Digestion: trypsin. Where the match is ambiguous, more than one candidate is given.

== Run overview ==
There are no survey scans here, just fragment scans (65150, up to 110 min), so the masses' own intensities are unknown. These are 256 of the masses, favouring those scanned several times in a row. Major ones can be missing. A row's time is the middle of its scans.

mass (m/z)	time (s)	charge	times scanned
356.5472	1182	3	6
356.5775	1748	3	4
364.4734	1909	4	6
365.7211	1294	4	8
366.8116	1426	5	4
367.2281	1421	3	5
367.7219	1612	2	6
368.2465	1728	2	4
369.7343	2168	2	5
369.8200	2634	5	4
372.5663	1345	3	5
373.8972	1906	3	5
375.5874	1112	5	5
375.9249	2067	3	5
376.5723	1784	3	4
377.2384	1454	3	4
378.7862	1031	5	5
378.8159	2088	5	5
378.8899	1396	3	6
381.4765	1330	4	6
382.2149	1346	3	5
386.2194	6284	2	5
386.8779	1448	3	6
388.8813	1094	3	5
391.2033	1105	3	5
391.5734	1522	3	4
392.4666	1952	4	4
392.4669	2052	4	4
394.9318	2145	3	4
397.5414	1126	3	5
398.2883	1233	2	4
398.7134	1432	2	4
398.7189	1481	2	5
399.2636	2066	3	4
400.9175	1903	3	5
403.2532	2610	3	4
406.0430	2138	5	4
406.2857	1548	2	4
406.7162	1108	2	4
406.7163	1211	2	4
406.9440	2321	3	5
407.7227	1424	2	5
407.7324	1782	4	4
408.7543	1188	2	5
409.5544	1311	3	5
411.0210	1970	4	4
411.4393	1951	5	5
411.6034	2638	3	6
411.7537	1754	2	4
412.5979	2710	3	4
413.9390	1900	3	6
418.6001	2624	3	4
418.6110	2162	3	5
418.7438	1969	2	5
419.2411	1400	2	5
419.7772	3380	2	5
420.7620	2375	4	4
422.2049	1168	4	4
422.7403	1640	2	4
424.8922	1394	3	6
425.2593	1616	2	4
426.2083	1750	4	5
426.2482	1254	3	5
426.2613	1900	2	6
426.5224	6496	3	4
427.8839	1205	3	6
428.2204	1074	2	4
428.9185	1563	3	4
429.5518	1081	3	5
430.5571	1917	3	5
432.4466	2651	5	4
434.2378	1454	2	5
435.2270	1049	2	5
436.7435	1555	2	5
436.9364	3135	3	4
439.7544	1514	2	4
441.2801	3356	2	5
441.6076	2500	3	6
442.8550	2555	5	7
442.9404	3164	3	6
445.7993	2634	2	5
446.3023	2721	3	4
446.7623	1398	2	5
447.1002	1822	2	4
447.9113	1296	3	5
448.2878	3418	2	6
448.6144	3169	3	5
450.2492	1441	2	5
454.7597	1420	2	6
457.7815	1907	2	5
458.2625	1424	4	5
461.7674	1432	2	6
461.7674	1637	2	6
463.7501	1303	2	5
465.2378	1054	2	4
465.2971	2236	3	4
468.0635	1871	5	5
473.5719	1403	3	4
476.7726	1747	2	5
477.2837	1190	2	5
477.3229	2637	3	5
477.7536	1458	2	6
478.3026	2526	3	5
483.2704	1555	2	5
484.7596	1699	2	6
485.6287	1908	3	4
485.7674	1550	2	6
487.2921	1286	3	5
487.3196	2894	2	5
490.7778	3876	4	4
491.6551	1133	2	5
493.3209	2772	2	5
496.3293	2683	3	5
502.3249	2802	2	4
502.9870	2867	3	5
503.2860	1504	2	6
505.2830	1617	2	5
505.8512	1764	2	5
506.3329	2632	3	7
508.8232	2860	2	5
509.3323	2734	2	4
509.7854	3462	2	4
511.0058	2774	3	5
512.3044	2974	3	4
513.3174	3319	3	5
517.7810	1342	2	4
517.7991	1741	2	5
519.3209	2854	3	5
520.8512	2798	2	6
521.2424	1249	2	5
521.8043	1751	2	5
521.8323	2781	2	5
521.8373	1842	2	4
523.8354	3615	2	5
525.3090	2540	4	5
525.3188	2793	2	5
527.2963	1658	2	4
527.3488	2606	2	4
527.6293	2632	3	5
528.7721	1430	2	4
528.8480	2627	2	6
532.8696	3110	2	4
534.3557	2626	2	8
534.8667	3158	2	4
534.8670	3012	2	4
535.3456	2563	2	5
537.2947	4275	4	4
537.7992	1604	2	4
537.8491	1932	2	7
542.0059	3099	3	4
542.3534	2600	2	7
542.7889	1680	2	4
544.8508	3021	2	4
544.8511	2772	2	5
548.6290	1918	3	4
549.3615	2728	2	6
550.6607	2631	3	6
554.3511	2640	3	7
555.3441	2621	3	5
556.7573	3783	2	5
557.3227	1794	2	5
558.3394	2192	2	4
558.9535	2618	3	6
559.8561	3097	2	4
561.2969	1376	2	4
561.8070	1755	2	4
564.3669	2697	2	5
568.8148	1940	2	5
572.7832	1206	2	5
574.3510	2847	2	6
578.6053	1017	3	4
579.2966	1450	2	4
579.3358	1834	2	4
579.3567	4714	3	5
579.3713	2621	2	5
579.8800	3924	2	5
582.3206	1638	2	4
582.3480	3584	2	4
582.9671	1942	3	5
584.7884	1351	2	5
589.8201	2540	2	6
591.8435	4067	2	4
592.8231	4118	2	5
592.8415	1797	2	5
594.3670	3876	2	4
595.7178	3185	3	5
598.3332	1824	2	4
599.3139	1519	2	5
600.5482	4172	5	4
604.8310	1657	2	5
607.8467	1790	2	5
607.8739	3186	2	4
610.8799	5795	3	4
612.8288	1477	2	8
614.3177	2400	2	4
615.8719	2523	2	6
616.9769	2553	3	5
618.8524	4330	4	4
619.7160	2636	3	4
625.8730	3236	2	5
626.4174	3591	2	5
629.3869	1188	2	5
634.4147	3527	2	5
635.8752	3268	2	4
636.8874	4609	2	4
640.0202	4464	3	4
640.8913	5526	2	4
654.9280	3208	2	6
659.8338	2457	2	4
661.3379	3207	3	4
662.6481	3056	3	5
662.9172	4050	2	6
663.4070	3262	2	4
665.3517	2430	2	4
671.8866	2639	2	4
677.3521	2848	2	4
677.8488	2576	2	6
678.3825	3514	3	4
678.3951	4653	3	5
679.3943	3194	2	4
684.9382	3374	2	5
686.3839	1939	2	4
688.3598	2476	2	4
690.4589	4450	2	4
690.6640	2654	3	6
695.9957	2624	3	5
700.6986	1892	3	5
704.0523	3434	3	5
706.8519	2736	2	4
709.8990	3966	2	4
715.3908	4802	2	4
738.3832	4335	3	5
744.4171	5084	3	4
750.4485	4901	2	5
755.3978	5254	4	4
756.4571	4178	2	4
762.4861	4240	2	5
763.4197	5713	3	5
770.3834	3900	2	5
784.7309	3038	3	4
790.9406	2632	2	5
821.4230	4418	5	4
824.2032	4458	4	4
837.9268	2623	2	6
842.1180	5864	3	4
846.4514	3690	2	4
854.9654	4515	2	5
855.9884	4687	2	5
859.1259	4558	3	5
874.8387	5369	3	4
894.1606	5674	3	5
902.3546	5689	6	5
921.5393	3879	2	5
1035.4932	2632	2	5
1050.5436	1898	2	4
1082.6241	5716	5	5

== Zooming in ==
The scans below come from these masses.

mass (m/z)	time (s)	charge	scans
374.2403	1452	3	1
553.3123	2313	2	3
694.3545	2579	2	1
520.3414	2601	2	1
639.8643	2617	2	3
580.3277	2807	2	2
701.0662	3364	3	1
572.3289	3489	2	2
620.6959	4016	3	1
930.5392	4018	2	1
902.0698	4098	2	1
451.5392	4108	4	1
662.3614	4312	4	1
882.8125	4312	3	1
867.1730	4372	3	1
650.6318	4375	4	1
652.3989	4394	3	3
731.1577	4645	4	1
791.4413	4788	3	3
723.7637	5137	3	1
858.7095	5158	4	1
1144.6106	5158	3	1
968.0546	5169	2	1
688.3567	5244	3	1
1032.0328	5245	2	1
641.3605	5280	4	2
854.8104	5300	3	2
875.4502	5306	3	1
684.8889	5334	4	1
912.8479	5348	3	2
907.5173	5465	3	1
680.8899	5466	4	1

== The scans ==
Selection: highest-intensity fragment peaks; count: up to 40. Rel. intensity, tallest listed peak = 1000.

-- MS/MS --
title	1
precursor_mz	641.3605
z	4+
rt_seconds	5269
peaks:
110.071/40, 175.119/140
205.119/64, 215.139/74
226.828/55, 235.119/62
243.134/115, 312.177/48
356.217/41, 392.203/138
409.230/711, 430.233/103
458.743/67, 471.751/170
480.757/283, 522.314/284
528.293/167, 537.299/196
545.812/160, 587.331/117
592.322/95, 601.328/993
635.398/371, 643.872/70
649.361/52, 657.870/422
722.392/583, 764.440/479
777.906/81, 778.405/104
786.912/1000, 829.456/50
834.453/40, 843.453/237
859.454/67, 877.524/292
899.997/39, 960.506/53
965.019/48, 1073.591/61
Annotated peaks: 110.071 imm(H), 175.119 y1+, 205.119 y3++, 215.139 TL internal, 235.119 PH internal, 243.134 IE internal, 312.177 y2+, 356.217 EIL internal, 392.203 y3-NH3+, 409.230 y3+, 430.233 b5++, 471.751 b6-H2O++, 480.757 b6++, 522.314 y4+, 528.293 b7-H2O++, 537.299 b7++, 592.322 b8-H2O++, 601.328 b8++, 635.398 y5+, 649.361 b9-NH3++, 657.870 b9++, 764.440 y6+, 777.906 b11-H2O++, 778.405 b11-NH3++, 786.912 b11++, 834.453 b12-H2O++, 843.453 b12++, 859.454 b5+, 877.524 y7+, 899.997 b13++, 960.506 b6+, 1073.591 b7+
Peptide: (+304.21)-TTNTHTLQIEEILELLPHR - 0.99

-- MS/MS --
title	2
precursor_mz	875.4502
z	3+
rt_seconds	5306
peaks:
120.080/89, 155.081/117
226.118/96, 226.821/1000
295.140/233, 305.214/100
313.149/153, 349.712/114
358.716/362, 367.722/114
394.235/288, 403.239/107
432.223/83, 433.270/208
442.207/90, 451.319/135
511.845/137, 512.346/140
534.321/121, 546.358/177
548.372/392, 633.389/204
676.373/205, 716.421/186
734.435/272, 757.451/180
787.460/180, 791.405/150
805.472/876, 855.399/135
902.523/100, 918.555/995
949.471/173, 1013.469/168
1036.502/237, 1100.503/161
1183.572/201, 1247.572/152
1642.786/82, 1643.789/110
Annotated peaks: 120.080 imm(F), 155.081 PG internal, 226.118 PGA internal, 305.214 intact tag, 313.149 PGAS internal, 433.270 b1+, 534.321 b2+, 633.389 b3+, 676.373 y6-CH4SO+, 716.421 b4-H2O+, 734.435 b4+, 787.460 b5-H2O+, 791.405 y7-CH4SO+, 805.472 b5+, 855.399 y7+, 918.555 b6+, 949.471 y9-CH4SO+, 1013.469 y9+, 1036.502 y10-CH4SO+, 1100.503 y10+, 1183.572 y11-CH4SO+, 1247.572 y11+, 1642.786 y16-CH4SO+, 1643.789 y16-CH4SO+ isotope
Peptide: (+304.21)-QTVTALPGASFFSSADSFAM(+15.99)IR - 0.90

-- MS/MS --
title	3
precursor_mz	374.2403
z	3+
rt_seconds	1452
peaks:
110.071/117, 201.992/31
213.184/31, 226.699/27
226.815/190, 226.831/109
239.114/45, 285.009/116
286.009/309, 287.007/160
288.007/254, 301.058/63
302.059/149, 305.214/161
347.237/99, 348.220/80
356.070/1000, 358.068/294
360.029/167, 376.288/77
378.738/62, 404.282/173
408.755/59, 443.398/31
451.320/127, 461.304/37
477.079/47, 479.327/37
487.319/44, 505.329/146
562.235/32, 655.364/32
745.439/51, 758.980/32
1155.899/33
Annotated peaks: no ion series assigned
Peptide: no confident match

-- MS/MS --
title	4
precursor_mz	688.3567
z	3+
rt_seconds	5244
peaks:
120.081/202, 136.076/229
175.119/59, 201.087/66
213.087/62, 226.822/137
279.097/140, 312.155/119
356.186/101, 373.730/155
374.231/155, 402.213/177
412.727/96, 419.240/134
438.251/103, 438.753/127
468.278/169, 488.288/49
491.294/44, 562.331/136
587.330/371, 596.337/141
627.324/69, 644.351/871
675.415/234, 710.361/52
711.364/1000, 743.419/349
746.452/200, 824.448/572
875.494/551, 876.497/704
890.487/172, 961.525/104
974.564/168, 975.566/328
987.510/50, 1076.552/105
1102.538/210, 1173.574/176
Annotated peaks: 120.081 imm(F), 136.076 imm(Y), 175.119 y1+, 279.097 YD internal, 402.213 y3-NH3+, 419.240 y3+, 468.278 b1+, 587.330 y5+, 596.337 b2+, 627.324 y6-NH3+, 644.351 y6+, 711.364 b3+, 743.419 y7+, 824.448 b4+, 890.487 y8+, 961.525 y9+, 987.510 b5+, 1076.552 y10+, 1102.538 b6+, 1173.574 b7+
Peptide: (+304.21)-YQDLYDAFVGPAPFR - 0.99

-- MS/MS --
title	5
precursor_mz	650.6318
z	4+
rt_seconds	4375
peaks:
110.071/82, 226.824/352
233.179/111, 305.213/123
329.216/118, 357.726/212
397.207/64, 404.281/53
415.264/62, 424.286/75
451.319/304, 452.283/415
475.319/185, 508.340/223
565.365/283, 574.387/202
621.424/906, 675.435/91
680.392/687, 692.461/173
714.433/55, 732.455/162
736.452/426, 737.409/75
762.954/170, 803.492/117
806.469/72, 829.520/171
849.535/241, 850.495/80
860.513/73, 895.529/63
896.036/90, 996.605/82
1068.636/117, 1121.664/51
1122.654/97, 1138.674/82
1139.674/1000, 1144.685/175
Annotated peaks: 110.071 imm(H), 305.213 intact tag, 397.207 PALD internal, 404.281 b1+, 415.264 y5++, 451.319 y1+, 475.319 b2+, 508.340 y2+, 574.387 b3+, 621.424 y3+, 675.435 b4+, 692.461 y4+, 714.433 y11++, 732.455 b5+, 762.954 y12++, 803.492 b6+, 806.469 y13++, 829.520 y5+, 860.513 b7+
Peptide: (+304.21)-VAVTGAGQSPALDVTVHAIGK(+304.21) - 0.99

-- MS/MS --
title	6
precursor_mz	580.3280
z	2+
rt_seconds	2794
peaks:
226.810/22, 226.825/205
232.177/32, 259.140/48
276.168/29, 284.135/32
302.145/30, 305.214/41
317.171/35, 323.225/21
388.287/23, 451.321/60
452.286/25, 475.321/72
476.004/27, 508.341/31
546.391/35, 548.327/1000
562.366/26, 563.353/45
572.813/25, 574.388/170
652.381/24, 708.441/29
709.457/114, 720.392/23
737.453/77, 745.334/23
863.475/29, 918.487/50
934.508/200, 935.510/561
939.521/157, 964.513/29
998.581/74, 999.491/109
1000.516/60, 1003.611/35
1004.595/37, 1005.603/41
Annotated peaks: 259.140 y2-NH3+, 276.168 y2+, 305.214 intact tag, 475.321 b2+, 546.391 a3+, 548.327 precursor-CH4SO++, 574.388 b3+, 709.457 a4+, 737.453 b4+
Peptide: (+304.21)-GLVYM(+15.99)TR - 0.90

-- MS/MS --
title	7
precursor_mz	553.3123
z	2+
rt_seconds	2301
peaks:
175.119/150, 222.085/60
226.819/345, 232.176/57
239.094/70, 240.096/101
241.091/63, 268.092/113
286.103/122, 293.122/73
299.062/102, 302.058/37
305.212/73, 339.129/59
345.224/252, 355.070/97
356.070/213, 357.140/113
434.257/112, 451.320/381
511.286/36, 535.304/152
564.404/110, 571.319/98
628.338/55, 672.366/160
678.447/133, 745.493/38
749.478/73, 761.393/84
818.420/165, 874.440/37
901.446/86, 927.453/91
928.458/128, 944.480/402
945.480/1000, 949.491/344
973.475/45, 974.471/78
Annotated peaks: 175.119 y1+, 305.212 intact tag, 345.224 y3+, 434.257 b1+, 535.304 b2+, 571.319 y5+, 672.366 y6+, 761.393 b4+, 818.420 b5+
Peptide: (+304.21)-ETPEGLR - 0.95

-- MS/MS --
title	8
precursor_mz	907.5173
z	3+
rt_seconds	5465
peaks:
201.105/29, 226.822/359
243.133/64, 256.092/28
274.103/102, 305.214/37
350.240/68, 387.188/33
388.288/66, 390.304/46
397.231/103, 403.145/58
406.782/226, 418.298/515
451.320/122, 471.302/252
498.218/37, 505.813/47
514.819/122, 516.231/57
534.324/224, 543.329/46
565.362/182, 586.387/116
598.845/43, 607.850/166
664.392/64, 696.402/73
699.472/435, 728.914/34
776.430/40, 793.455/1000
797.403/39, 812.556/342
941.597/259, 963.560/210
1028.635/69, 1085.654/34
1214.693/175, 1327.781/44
Annotated peaks: 243.133 IE internal, 256.092 ESG-H2O internal, 274.103 ESG internal, 305.214 intact tag, 387.188 IESG internal, 390.304 a1+, 397.231 y4++, 403.145 ESGE internal, 418.298 b1+, 451.320 y1+, 565.362 y2+, 586.387 b3+, 696.402 y3+, 699.472 b4+, 776.430 y4-NH3+, 793.455 y4+, 812.556 b5+, 941.597 b6+, 963.560 y6+, 1028.635 b7+, 1085.654 b8+, 1214.693 b9+, 1327.781 b10+
Peptide: (+304.21)-IPALIESGELESTIGLPMNK(+304.21) - 0.99

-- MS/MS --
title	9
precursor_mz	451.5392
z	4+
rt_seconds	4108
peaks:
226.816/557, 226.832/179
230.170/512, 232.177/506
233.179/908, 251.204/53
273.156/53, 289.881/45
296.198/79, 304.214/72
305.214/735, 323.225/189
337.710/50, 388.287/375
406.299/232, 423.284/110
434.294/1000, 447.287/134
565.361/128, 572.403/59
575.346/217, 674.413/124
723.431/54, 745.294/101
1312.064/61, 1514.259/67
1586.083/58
Annotated peaks: 296.198 VPV internal, 305.214 intact tag, 434.294 y1-NH3+, 447.287 b2+, 565.361 y2+, 575.346 b3+, 674.413 b4+
Peptide: (+304.21)-AAQVPVVVAVNK(+304.21) - 0.90

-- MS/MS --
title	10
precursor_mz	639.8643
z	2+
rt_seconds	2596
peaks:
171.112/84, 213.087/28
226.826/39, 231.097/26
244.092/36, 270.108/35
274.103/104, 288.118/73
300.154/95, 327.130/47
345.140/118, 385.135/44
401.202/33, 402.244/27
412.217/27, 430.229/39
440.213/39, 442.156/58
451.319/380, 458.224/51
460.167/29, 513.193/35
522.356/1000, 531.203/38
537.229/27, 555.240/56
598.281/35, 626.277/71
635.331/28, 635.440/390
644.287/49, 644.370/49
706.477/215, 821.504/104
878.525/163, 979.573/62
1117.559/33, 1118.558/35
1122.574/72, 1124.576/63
Annotated peaks: 171.112 b2+, 213.087 ET-H2O internal, 231.097 ET internal, 244.092 GDA internal, 270.108 GET-H2O internal, 274.103 TGD internal, 288.118 GET internal, 300.154 b3+, 345.140 GETG internal, 401.202 b4+, 430.229 a5+, 440.213 b5-H2O+, 451.319 y1+, 458.224 b5+, 522.356 y2+, 555.240 b6-H2O+, 626.277 b7-H2O+, 635.440 y3+, 644.287 b7+, 706.477 y4+, 821.504 y5+, 878.525 y6+, 979.573 y7+
Peptide: LGETGDAIAK(+304.21) - 0.99

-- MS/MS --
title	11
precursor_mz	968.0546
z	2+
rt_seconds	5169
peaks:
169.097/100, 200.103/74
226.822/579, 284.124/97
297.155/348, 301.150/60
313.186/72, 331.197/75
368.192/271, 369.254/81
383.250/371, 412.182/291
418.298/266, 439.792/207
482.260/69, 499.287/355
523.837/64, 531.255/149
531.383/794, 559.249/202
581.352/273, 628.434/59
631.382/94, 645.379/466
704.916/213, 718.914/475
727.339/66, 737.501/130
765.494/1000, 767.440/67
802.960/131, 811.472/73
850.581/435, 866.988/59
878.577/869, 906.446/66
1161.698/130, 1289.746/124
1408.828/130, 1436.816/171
Annotated peaks: 169.097 PA internal, 200.103 AQ internal, 284.124 PAD internal, 297.155 PAQ internal, 313.186 y3-H2O+, 331.197 y3+, 368.192 PAQA internal, 412.182 PADQ internal, 418.298 b1+, 482.260 y5-NH3+, 499.287 y5+, 523.837 b7++, 531.383 b2+, 559.249 PADQF internal, 581.352 b8++, 628.434 b3+, 645.379 b9++, 718.914 b10++, 737.501 a4+, 765.494 b4+, 767.440 b11++, 802.960 b12++, 850.581 a5+, 866.988 b13++, 878.577 b5+, 1161.698 b8+, 1289.746 b9+, 1408.828 a10+, 1436.816 b10+
Peptide: (+304.21)-LLPHIPADQFPAQAL - 0.99

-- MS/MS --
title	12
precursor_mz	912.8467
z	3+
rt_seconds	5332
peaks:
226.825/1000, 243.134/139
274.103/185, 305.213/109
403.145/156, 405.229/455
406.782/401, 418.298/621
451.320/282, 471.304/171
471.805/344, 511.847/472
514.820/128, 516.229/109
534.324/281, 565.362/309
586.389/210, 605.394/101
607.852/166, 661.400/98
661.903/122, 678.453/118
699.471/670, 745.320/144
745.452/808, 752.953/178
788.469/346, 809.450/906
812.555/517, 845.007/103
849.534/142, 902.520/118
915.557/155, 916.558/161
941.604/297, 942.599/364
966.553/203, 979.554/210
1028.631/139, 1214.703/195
Against scan 8, the neutral mass is about 15.99 Da heavier. Shared peaks include that scan's b3+, b4+, b5+, b6+, b7+, b9+, y1+ and y2+. Shifted by that mass, divided by the ion's charge: that scan's y4+ to 809.450, y4++ to 405.229, y6+ to 979.554.
Annotated peaks: 243.134 IE internal, 274.103 ESG internal, 305.213 intact tag, 403.145 ESGE internal, 405.229 y4++, 418.298 b1+, 451.320 y1+, 565.362 y2+, 586.389 b3+, 699.471 b4+, 745.452 y4-CH4SO+, 809.450 y4+, 812.555 b5+, 915.557 y6-CH4SO+, 916.558 y6-CH4SO+ isotope, 941.604 b6+, 979.554 y6+, 1028.631 b7+, 1214.703 b9+
Peptide: (+304.21)-IPALIESGELESTIGLPM(+15.99)NK(+304.21) - 0.99

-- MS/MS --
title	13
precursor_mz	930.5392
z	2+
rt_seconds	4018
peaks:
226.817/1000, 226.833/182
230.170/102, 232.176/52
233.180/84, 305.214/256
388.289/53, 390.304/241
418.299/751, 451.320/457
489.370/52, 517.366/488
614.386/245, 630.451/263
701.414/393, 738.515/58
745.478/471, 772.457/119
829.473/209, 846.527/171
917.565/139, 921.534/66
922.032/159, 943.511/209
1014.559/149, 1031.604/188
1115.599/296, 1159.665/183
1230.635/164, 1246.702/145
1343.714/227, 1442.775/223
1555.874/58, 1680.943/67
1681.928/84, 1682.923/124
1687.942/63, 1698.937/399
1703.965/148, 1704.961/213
Annotated peaks: 305.214 intact tag, 390.304 a1+, 418.299 b1+, 451.320 y1+, 489.370 a2+, 517.366 b2+, 614.386 y2+, 630.451 b3+, 701.414 y3+, 745.478 b4+, 772.457 y4+, 829.473 y5+, 846.527 b5+, 917.565 b6+, 921.534 precursor-H2O++, 922.032 precursor-NH3++, 943.511 y6+, 1014.559 y7+, 1031.604 b7+, 1115.599 y8+, 1159.665 b9+, 1230.635 y9+, 1246.702 b10+, 1343.714 y10+, 1442.775 y11+
Peptide: (+304.21)-IVLDTANGASYK(+304.21) - 0.99

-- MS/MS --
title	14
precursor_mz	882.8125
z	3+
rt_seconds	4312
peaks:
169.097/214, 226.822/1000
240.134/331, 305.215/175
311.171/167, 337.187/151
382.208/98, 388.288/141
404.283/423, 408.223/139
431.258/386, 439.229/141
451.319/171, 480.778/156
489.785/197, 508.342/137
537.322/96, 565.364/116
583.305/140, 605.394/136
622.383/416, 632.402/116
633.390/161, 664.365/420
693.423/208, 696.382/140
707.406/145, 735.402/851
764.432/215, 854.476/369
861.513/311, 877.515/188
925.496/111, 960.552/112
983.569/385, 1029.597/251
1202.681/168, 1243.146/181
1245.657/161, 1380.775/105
Annotated peaks: 305.215 intact tag, 451.319 y1+, 508.342 y2+, 583.305 b2+, 605.394 y3+, 696.382 b3+, 925.496 b5+, 1380.775 y9+
Peptide: (+304.21)-YDITQNQVAWSQFRPGK(+304.21) - 0.90

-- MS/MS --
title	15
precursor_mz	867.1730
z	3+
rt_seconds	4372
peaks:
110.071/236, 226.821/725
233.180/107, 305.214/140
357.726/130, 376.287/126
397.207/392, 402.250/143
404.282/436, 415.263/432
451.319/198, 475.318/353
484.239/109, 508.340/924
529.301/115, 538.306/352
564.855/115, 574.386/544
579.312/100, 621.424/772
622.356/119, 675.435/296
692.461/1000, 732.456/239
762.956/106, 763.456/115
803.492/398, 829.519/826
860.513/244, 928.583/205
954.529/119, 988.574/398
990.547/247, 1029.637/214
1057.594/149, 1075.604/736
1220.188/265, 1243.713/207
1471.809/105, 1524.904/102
Same neutral mass as scan 5, in a different charge state and at about the same time. Shared peaks include that scan's b7+, y1+, y2+, y3+, y4+, y5+, y5++ and y12++.
Annotated peaks: 110.071 imm(H), 305.214 intact tag, 376.287 a1+, 397.207 PALD internal, 404.282 b1+, 415.263 y5++, 451.319 y1+, 475.318 b2+, 508.340 y2+, 564.855 y8++, 574.386 b3+, 621.424 y3+, 675.435 b4+, 692.461 y4+, 732.456 b5+, 762.956 y12++, 763.456 y12++ isotope, 803.492 b6+, 829.519 y5+, 860.513 b7+, 928.583 y6+, 954.529 b17++, 988.574 b8+, 1029.637 y7+, 1057.594 b9-H2O+, 1075.604 b9+, 1471.809 b13+, 1524.904 y12+
Peptide: (+304.21)-VAVTGAGQSPALDVTVHAIGK(+304.21) - 0.99

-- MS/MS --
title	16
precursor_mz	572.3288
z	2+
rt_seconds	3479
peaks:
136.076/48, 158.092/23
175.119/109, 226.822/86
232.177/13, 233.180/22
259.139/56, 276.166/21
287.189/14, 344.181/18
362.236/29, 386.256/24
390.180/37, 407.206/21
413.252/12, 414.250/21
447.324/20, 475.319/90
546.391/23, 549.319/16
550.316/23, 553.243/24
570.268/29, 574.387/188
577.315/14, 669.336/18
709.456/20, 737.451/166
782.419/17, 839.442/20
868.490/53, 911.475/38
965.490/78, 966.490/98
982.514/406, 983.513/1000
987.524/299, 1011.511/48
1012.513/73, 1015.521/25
Relative to scan 6, this peptide measures about 16.00 Da lighter. Shared peaks include that scan's b2+, b3+, b4+ and y2+.
Annotated peaks: 136.076 imm(Y), 158.092 y1-NH3+, 175.119 y1+, 259.139 y2-NH3+, 276.166 y2+, 362.236 b1+, 390.180 y3-NH3+, 407.206 y3+, 447.324 a2+, 475.319 b2+, 546.391 a3+, 553.243 y4-NH3+, 570.268 y4+, 574.387 b3+, 669.336 y5+, 709.456 a4+, 737.451 b4+, 782.419 y6+, 868.490 b5+
Peptide: (+304.21)-GLVYMTR - 0.99

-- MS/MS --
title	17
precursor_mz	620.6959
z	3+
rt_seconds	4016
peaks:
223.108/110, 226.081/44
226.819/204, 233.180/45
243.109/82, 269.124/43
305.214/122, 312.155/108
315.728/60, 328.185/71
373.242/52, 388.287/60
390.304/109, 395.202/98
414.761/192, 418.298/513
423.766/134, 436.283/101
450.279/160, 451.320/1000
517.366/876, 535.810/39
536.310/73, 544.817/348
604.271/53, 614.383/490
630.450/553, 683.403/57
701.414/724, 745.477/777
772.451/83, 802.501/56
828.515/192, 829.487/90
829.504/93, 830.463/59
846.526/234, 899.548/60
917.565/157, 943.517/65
Same neutral mass as scan 13, in a different charge state and at about the same time. Shared peaks include that scan's b4+, b5+, b6+, y1+, y2+, y3+, y4+ and y6+.
Annotated peaks: 243.109 ANG internal, 305.214 intact tag, 328.185 VLD internal, 390.304 a1+, 418.298 b1+, 451.320 y1+, 517.366 b2+, 614.383 y2+, 630.450 b3+, 683.403 y3-H2O+, 701.414 y3+, 745.477 b4+, 772.451 y4+, 828.515 b5-H2O+, 846.526 b5+, 899.548 b6-H2O+, 917.565 b6+, 943.517 y6+
Peptide: (+304.21)-IVLDTANGASYK(+304.21) - 0.99

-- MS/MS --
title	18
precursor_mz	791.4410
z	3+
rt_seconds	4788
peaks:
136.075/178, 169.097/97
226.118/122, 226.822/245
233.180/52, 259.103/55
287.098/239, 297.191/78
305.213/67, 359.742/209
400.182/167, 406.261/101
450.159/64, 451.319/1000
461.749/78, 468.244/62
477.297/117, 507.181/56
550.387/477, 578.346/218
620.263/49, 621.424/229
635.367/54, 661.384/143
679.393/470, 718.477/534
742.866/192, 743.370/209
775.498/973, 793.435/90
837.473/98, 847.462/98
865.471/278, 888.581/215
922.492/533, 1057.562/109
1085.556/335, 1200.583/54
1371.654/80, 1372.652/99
Annotated peaks: no ion series assigned
Peptide: unknown

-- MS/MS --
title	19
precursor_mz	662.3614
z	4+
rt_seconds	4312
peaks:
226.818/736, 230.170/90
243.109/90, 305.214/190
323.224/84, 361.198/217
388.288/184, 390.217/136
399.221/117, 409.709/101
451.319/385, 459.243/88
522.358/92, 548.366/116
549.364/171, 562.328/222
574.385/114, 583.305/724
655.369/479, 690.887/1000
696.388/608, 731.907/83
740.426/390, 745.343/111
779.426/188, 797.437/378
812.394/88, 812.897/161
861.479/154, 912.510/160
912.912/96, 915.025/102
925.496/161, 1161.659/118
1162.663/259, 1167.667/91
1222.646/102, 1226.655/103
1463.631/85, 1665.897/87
Same neutral mass as scan 14, at another charge and at about the same time. Recurring here: that scan's b2+, b3+, b5+ and y1+.
Annotated peaks: 243.109 QN internal, 305.214 intact tag, 451.319 y1+, 562.328 y7++, 583.305 b2+, 655.369 y8++, 690.887 y9++, 696.388 b3+, 731.907 y10-NH3++, 740.426 y10++, 779.426 b4-H2O+, 797.437 b4+, 861.479 y12++, 925.496 b5+
Peptide: (+304.21)-YDITQNQVAWSQFRPGK(+304.21) - 0.99

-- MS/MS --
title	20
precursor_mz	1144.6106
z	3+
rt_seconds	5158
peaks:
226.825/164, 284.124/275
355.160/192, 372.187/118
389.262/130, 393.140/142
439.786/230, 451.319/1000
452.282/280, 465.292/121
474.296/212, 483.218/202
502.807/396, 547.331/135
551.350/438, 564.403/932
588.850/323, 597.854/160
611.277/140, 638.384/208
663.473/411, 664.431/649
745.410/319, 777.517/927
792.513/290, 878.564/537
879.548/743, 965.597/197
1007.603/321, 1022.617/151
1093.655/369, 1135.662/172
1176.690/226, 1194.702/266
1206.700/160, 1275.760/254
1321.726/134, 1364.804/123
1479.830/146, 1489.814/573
Annotated peaks: 284.124 DAP internal, 355.160 DAPA internal, 393.140 DYN internal, 451.319 y1+, 452.282 b1+, 483.218 PADAQ internal, 551.350 b2+, 564.403 y2+, 611.277 PADAQQ internal, 663.473 y3+, 664.431 b3+, 745.410 y11++, 777.517 b4+, 792.513 y4+, 878.564 b5+, 879.548 y5+, 965.597 b6+, 1007.603 y6+, 1022.617 b7+, 1093.655 b8+, 1135.662 y7+, 1176.690 b9-H2O+, 1194.702 b9+, 1206.700 y8+, 1275.760 b10-H2O+, 1321.726 y9+, 1364.804 b11+, 1479.830 b12+, 1489.814 y11+
Peptide: (+304.21)-FVLLTSGATVADYNDAPADAQQSEVLK(+304.21) - 0.99

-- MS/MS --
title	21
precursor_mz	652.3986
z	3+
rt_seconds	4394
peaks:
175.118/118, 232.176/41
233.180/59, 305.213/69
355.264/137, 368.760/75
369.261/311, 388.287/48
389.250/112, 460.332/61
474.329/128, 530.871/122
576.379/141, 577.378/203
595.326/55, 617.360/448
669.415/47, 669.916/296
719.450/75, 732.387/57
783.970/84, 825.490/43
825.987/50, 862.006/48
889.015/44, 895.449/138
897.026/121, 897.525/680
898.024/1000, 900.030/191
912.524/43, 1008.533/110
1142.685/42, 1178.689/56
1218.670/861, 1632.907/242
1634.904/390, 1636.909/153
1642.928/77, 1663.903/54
Annotated peaks: 175.118 y1+, 305.213 intact tag, 369.261 b1++, 389.250 y3+, 474.329 b3++, 530.871 b4++, 617.360 y5+, 669.916 b6++, 719.450 b7++, 732.387 y6+, 783.970 b8++, 825.490 b9-H2O++, 825.987 b9-NH3++, 895.449 y7+, 1008.533 y8+, 1218.670 y10+
Peptide: (+304.21)-K(+304.21)PIIYDVETLR - 0.99

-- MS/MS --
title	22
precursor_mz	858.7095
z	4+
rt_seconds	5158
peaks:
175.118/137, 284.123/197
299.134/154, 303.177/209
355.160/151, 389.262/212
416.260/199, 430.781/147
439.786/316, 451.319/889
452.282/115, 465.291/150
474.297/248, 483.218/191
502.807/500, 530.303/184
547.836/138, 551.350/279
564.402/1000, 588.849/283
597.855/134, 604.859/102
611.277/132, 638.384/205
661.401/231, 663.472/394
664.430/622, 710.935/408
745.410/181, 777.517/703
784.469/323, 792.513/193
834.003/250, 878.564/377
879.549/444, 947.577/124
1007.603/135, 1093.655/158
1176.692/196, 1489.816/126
The same neutral mass as scan 20, in a different charge state and at about the same time. Shared peaks include scan 20's y1+, y2+, y3+, y4+, y5+, y6+, y11+ and y11++.
Annotated peaks: 284.123 DAP internal, 355.160 DAPA internal, 451.319 y1+, 452.282 b1+, 483.218 PADAQ internal, 551.350 b2+, 564.402 y2+, 611.277 PADAQQ internal, 663.472 y3+, 664.430 b3+, 745.410 y11++, 777.517 b4+, 792.513 y4+, 878.564 b5+, 879.549 y5+, 1007.603 y6+, 1093.655 b8+, 1176.692 b9-H2O+, 1489.816 y11+
Peptide: (+304.21)-FVLLTSGATVADYNDAPADAQQSEVLK(+304.21) - 0.99

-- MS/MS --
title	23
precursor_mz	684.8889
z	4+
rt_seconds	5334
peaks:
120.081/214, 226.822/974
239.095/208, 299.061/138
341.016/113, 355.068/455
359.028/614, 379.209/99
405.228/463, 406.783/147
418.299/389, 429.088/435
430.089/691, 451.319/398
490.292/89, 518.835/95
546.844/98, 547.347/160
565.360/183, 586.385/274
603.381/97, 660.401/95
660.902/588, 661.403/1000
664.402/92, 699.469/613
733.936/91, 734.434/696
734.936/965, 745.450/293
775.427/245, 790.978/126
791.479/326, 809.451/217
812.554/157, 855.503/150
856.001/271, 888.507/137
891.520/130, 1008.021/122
Same neutral mass as scan 12, at another charge and at about the same time. Shared peaks include that scan's b1+, b3+, b4+, b5+, y1+, y2+, y4+ and y4++.
Annotated peaks: 405.228 y4++, 418.299 b1+, 451.319 y1+, 547.347 y2-H2O+, 565.360 y2+, 586.385 b3+, 699.469 b4+, 745.450 y4-CH4SO+, 809.451 y4+, 812.554 b5+
Peptide: (+304.21)-IPALIESGELESTIGLPM(+15.99)NK(+304.21) - 0.90

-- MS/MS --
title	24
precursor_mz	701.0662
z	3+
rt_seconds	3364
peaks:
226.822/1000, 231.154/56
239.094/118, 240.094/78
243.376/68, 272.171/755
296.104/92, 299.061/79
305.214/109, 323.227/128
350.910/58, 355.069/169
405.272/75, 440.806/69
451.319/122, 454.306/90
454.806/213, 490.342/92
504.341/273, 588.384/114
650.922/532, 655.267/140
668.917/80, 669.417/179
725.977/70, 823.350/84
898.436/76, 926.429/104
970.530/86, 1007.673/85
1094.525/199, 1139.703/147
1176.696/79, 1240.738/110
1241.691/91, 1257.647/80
Annotated peaks: no ion series assigned
Peptide: none found

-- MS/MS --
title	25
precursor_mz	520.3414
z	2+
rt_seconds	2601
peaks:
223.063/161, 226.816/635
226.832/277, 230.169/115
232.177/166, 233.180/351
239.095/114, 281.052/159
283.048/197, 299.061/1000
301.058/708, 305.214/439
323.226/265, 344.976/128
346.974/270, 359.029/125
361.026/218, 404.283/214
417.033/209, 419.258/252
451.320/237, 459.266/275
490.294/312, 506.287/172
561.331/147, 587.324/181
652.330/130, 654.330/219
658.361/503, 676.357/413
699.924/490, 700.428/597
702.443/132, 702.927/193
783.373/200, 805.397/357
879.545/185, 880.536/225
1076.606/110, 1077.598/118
Annotated peaks: no ion series assigned
Peptide: unknown
A peptide near this m/z would explain some peaks: (+304.21)-NAADEVAQGNLR, charge 3, m/z 521.28; its peaks: 459.266 y4+, 490.294 b2+, 561.331 b3+, 587.324 y5+, 658.361 y6+, 676.357 b4+, 805.397 b5+

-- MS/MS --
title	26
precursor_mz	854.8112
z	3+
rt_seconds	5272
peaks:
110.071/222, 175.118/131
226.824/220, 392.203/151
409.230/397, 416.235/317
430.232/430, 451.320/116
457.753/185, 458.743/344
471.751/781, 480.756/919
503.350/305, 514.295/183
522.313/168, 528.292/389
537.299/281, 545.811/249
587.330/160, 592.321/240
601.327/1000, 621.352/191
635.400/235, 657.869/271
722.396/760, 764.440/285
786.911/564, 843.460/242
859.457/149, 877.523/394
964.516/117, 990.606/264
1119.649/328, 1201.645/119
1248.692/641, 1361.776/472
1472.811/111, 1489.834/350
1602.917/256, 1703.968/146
The same neutral mass as scan 1, at another charge and at about the same time. Shared peaks include scan 1's b11++, b12++, y1+, y3+, y4+, y5+, y6+ and y7+.
Annotated peaks: 110.071 imm(H), 175.118 y1+, 392.203 y3-NH3+, 409.230 y3+, 430.232 b5++, 471.751 b6-H2O++, 480.756 b6++, 522.313 y4+, 528.292 b7-H2O++, 537.299 b7++, 592.321 b8-H2O++, 601.327 b8++, 621.352 b3+, 635.400 y5+, 657.869 b9++, 722.396 b4+, 764.440 y6+, 786.911 b11++, 843.460 b12++, 859.457 b5+, 877.523 y7+, 964.516 b14++, 990.606 y8+, 1119.649 y9+, 1201.645 b8+, 1248.692 y10+, 1361.776 y11+, 1472.811 y12-NH3+, 1489.834 y12+, 1602.917 y13+, 1703.968 y14+
Peptide: (+304.21)-TTNTHTLQIEEILELLPHR - 0.99

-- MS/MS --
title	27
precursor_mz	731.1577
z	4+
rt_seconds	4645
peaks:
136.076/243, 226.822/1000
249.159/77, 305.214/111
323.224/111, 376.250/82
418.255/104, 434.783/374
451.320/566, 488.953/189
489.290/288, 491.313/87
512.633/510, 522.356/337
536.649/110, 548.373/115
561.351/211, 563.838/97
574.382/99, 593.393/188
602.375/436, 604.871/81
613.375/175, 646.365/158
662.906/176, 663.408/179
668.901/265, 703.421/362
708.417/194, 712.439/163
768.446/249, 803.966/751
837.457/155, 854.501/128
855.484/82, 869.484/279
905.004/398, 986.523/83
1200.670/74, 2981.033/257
Annotated peaks: 136.076 imm(Y), 305.214 intact tag, 434.783 b2++, 451.320 y1+, 522.356 y2+, 561.351 b5++, 593.393 y3+, 604.871 b6++, 668.901 b7++, 708.417 y4+, 768.446 b9++, 803.966 b10++, 837.457 y5+, 869.484 b11++, 905.004 b12++, 986.523 b13++
Peptide: (+304.21)-MK(+304.21)PGVSQQAAMAYIEDAAK(+304.21) - 0.99

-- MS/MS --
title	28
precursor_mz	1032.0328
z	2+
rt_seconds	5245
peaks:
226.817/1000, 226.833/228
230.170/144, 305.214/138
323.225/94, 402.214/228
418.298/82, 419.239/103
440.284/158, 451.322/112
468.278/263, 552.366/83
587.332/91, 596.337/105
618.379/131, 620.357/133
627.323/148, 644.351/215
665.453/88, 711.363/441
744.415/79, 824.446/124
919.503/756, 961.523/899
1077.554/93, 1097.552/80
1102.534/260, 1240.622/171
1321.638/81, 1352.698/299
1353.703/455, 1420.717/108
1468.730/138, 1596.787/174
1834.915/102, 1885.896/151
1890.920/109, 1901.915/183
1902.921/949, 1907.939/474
The same neutral mass as scan 4, in a different charge state and at about the same time. Shared peaks include that scan's b2+, b3+, b4+, b6+, y3+, y5+, y6+ and y9+.
Annotated peaks: 305.214 intact tag, 402.214 y3-NH3+, 419.239 y3+, 440.284 a1+, 468.278 b1+, 587.332 y5+, 596.337 b2+, 627.323 y6-NH3+, 644.351 y6+, 711.363 b3+, 824.446 b4+, 961.523 y9+, 1102.534 b6+, 1352.698 y12+, 1353.703 y12+ isotope
Peptide: (+304.21)-YQDLYDAFVGPAPFR - 0.99

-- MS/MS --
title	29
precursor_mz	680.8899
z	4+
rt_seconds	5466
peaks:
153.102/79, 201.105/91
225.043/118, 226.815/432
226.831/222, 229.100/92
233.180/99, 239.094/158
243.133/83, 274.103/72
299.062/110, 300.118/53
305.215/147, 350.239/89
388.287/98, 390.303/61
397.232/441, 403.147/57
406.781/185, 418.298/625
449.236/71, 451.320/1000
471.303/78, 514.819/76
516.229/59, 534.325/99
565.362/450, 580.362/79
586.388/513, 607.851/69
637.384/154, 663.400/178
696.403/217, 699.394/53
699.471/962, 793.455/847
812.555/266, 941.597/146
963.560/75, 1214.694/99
Same neutral mass as scan 8, at another charge and at about the same time. The peaks in common include scan 8's b6+, b9+, y1+, y2+, y3+, y4+, y4++ and y6+.
Annotated peaks: 201.105 PM-CO internal, 229.100 PM internal, 243.133 IE internal, 274.103 ESG internal, 305.215 intact tag, 390.303 a1+, 397.232 y4++, 403.147 ESGE internal, 418.298 b1+, 451.320 y1+, 565.362 y2+, 586.388 b3+, 696.403 y3+, 699.471 b4+, 793.455 y4+, 812.555 b5+, 941.597 b6+, 963.560 y6+, 1214.694 b9+
Peptide: (+304.21)-IPALIESGELESTIGLPMNK(+304.21) - 0.99

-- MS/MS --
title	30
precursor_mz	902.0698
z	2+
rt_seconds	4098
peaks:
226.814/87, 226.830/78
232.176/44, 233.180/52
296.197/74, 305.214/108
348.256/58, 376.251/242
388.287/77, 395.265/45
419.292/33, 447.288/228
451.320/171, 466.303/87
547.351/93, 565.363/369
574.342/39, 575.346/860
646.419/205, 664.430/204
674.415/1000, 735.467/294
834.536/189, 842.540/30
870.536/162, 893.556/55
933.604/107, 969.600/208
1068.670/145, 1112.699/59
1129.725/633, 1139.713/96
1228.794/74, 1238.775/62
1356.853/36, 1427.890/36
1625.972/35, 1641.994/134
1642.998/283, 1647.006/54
The same neutral mass as scan 9, at another charge and at about the same time. Recurring here: scan 9's b2+, b3+, b4+ and y2+.
Annotated peaks: 296.197 VPV internal, 305.214 intact tag, 348.256 a1+, 376.251 b1+, 395.265 VPVV internal, 419.292 a2+, 447.288 b2+, 451.320 y1+, 466.303 PVVVA internal, 547.351 a3+, 565.363 y2+, 575.346 b3+, 646.419 y3-H2O+, 664.430 y3+, 674.415 b4+, 735.467 y4+, 834.536 y5+, 842.540 a6+, 870.536 b6+, 893.556 precursor-NH3++, 933.604 y6+, 969.600 b7+, 1068.670 b8+, 1112.699 y8-NH3+, 1129.725 y8+, 1139.713 b9+, 1228.794 y9+, 1238.775 b10+, 1356.853 y10+, 1427.890 y11+
Peptide: (+304.21)-AAQVPVVVAVNK(+304.21) - 0.99

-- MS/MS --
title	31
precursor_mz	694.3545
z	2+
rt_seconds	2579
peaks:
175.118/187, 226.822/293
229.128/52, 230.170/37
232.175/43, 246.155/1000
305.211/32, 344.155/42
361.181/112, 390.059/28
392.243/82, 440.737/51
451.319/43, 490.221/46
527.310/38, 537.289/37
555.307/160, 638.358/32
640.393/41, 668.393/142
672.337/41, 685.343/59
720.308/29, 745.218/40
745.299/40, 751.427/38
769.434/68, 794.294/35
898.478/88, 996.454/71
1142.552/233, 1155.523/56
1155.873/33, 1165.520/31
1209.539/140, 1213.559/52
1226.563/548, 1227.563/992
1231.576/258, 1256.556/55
Annotated peaks: 175.118 y1+, 229.128 y2-NH3+, 246.155 y2+, 305.211 intact tag, 344.155 y3-NH3+, 361.181 y3+, 392.243 b1+, 490.221 y4+, 527.310 a2+, 537.289 b2-H2O+, 555.307 b2+, 640.393 a3+, 668.393 b3+, 685.343 precursor-H2O++, 720.308 y6+, 751.427 b4-H2O+, 769.434 b4+, 898.478 b5+, 996.454 y8+, 1142.552 b7+
Peptide: (+304.21)-SYITEEDAR - 0.99

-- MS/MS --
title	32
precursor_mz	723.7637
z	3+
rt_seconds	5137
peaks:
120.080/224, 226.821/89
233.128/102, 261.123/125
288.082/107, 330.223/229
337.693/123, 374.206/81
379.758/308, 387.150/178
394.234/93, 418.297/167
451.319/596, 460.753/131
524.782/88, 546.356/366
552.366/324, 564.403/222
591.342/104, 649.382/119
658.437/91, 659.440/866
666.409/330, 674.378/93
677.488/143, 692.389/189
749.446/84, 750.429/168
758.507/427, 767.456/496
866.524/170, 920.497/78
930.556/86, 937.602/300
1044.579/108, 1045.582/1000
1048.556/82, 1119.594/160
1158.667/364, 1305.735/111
Annotated peaks: 374.206 IPY internal, 451.319 y1+, 564.403 y2+, 591.342 b3+, 674.378 b4-H2O+, 677.488 y3+, 692.389 b4+, 920.497 b6+, 937.602 y5+, 1048.556 b8+, 1119.594 b9+
Peptide: (+304.21)-NATTIDAGAIPYLLK(+304.21) - 0.99

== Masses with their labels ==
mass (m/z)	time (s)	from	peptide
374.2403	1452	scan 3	unknown
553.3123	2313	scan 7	(+304.21)-ETPEGLR
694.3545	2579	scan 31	(+304.21)-SYITEEDAR
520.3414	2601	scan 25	unknown
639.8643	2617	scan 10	LGETGDAIAK(+304.21)
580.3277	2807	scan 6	(+304.21)-GLVYM(+15.99)TR
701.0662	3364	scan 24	unknown
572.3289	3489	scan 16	(+304.21)-GLVYMTR
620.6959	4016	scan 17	(+304.21)-IVLDTANGASYK(+304.21)
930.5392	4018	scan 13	(+304.21)-IVLDTANGASYK(+304.21)
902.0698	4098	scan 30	(+304.21)-AAQVPVVVAVNK(+304.21)
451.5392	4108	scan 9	(+304.21)-AAQVPVVVAVNK(+304.21)
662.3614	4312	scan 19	(+304.21)-YDITQNQVAWSQFRPGK(+304.21)
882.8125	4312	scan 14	(+304.21)-YDITQNQVAWSQFRPGK(+304.21)
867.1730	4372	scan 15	(+304.21)-VAVTGAGQSPALDVTVHAIGK(+304.21)
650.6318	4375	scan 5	(+304.21)-VAVTGAGQSPALDVTVHAIGK(+304.21)
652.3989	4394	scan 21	(+304.21)-K(+304.21)PIIYDVETLR
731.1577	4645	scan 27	(+304.21)-MK(+304.21)PGVSQQAAMAYIEDAAK(+304.21)
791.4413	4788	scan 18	unknown
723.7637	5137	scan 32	(+304.21)-NATTIDAGAIPYLLK(+304.21)
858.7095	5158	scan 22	(+304.21)-FVLLTSGATVADYNDAPADAQQSEVLK(+304.21)
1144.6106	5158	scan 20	(+304.21)-FVLLTSGATVADYNDAPADAQQSEVLK(+304.21)
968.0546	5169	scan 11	(+304.21)-LLPHIPADQFPAQAL
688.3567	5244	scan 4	(+304.21)-YQDLYDAFVGPAPFR
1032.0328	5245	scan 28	(+304.21)-YQDLYDAFVGPAPFR
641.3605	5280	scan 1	(+304.21)-TTNTHTLQIEEILELLPHR
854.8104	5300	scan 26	(+304.21)-TTNTHTLQIEEILELLPHR
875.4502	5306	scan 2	(+304.21)-QTVTALPGASFFSSADSFAM(+15.99)IR
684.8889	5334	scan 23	(+304.21)-IPALIESGELESTIGLPM(+15.99)NK(+304.21)
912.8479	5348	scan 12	(+304.21)-IPALIESGELESTIGLPM(+15.99)NK(+304.21)
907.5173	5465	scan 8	(+304.21)-IPALIESGELESTIGLPMNK(+304.21)
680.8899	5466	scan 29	(+304.21)-IPALIESGELESTIGLPMNK(+304.21)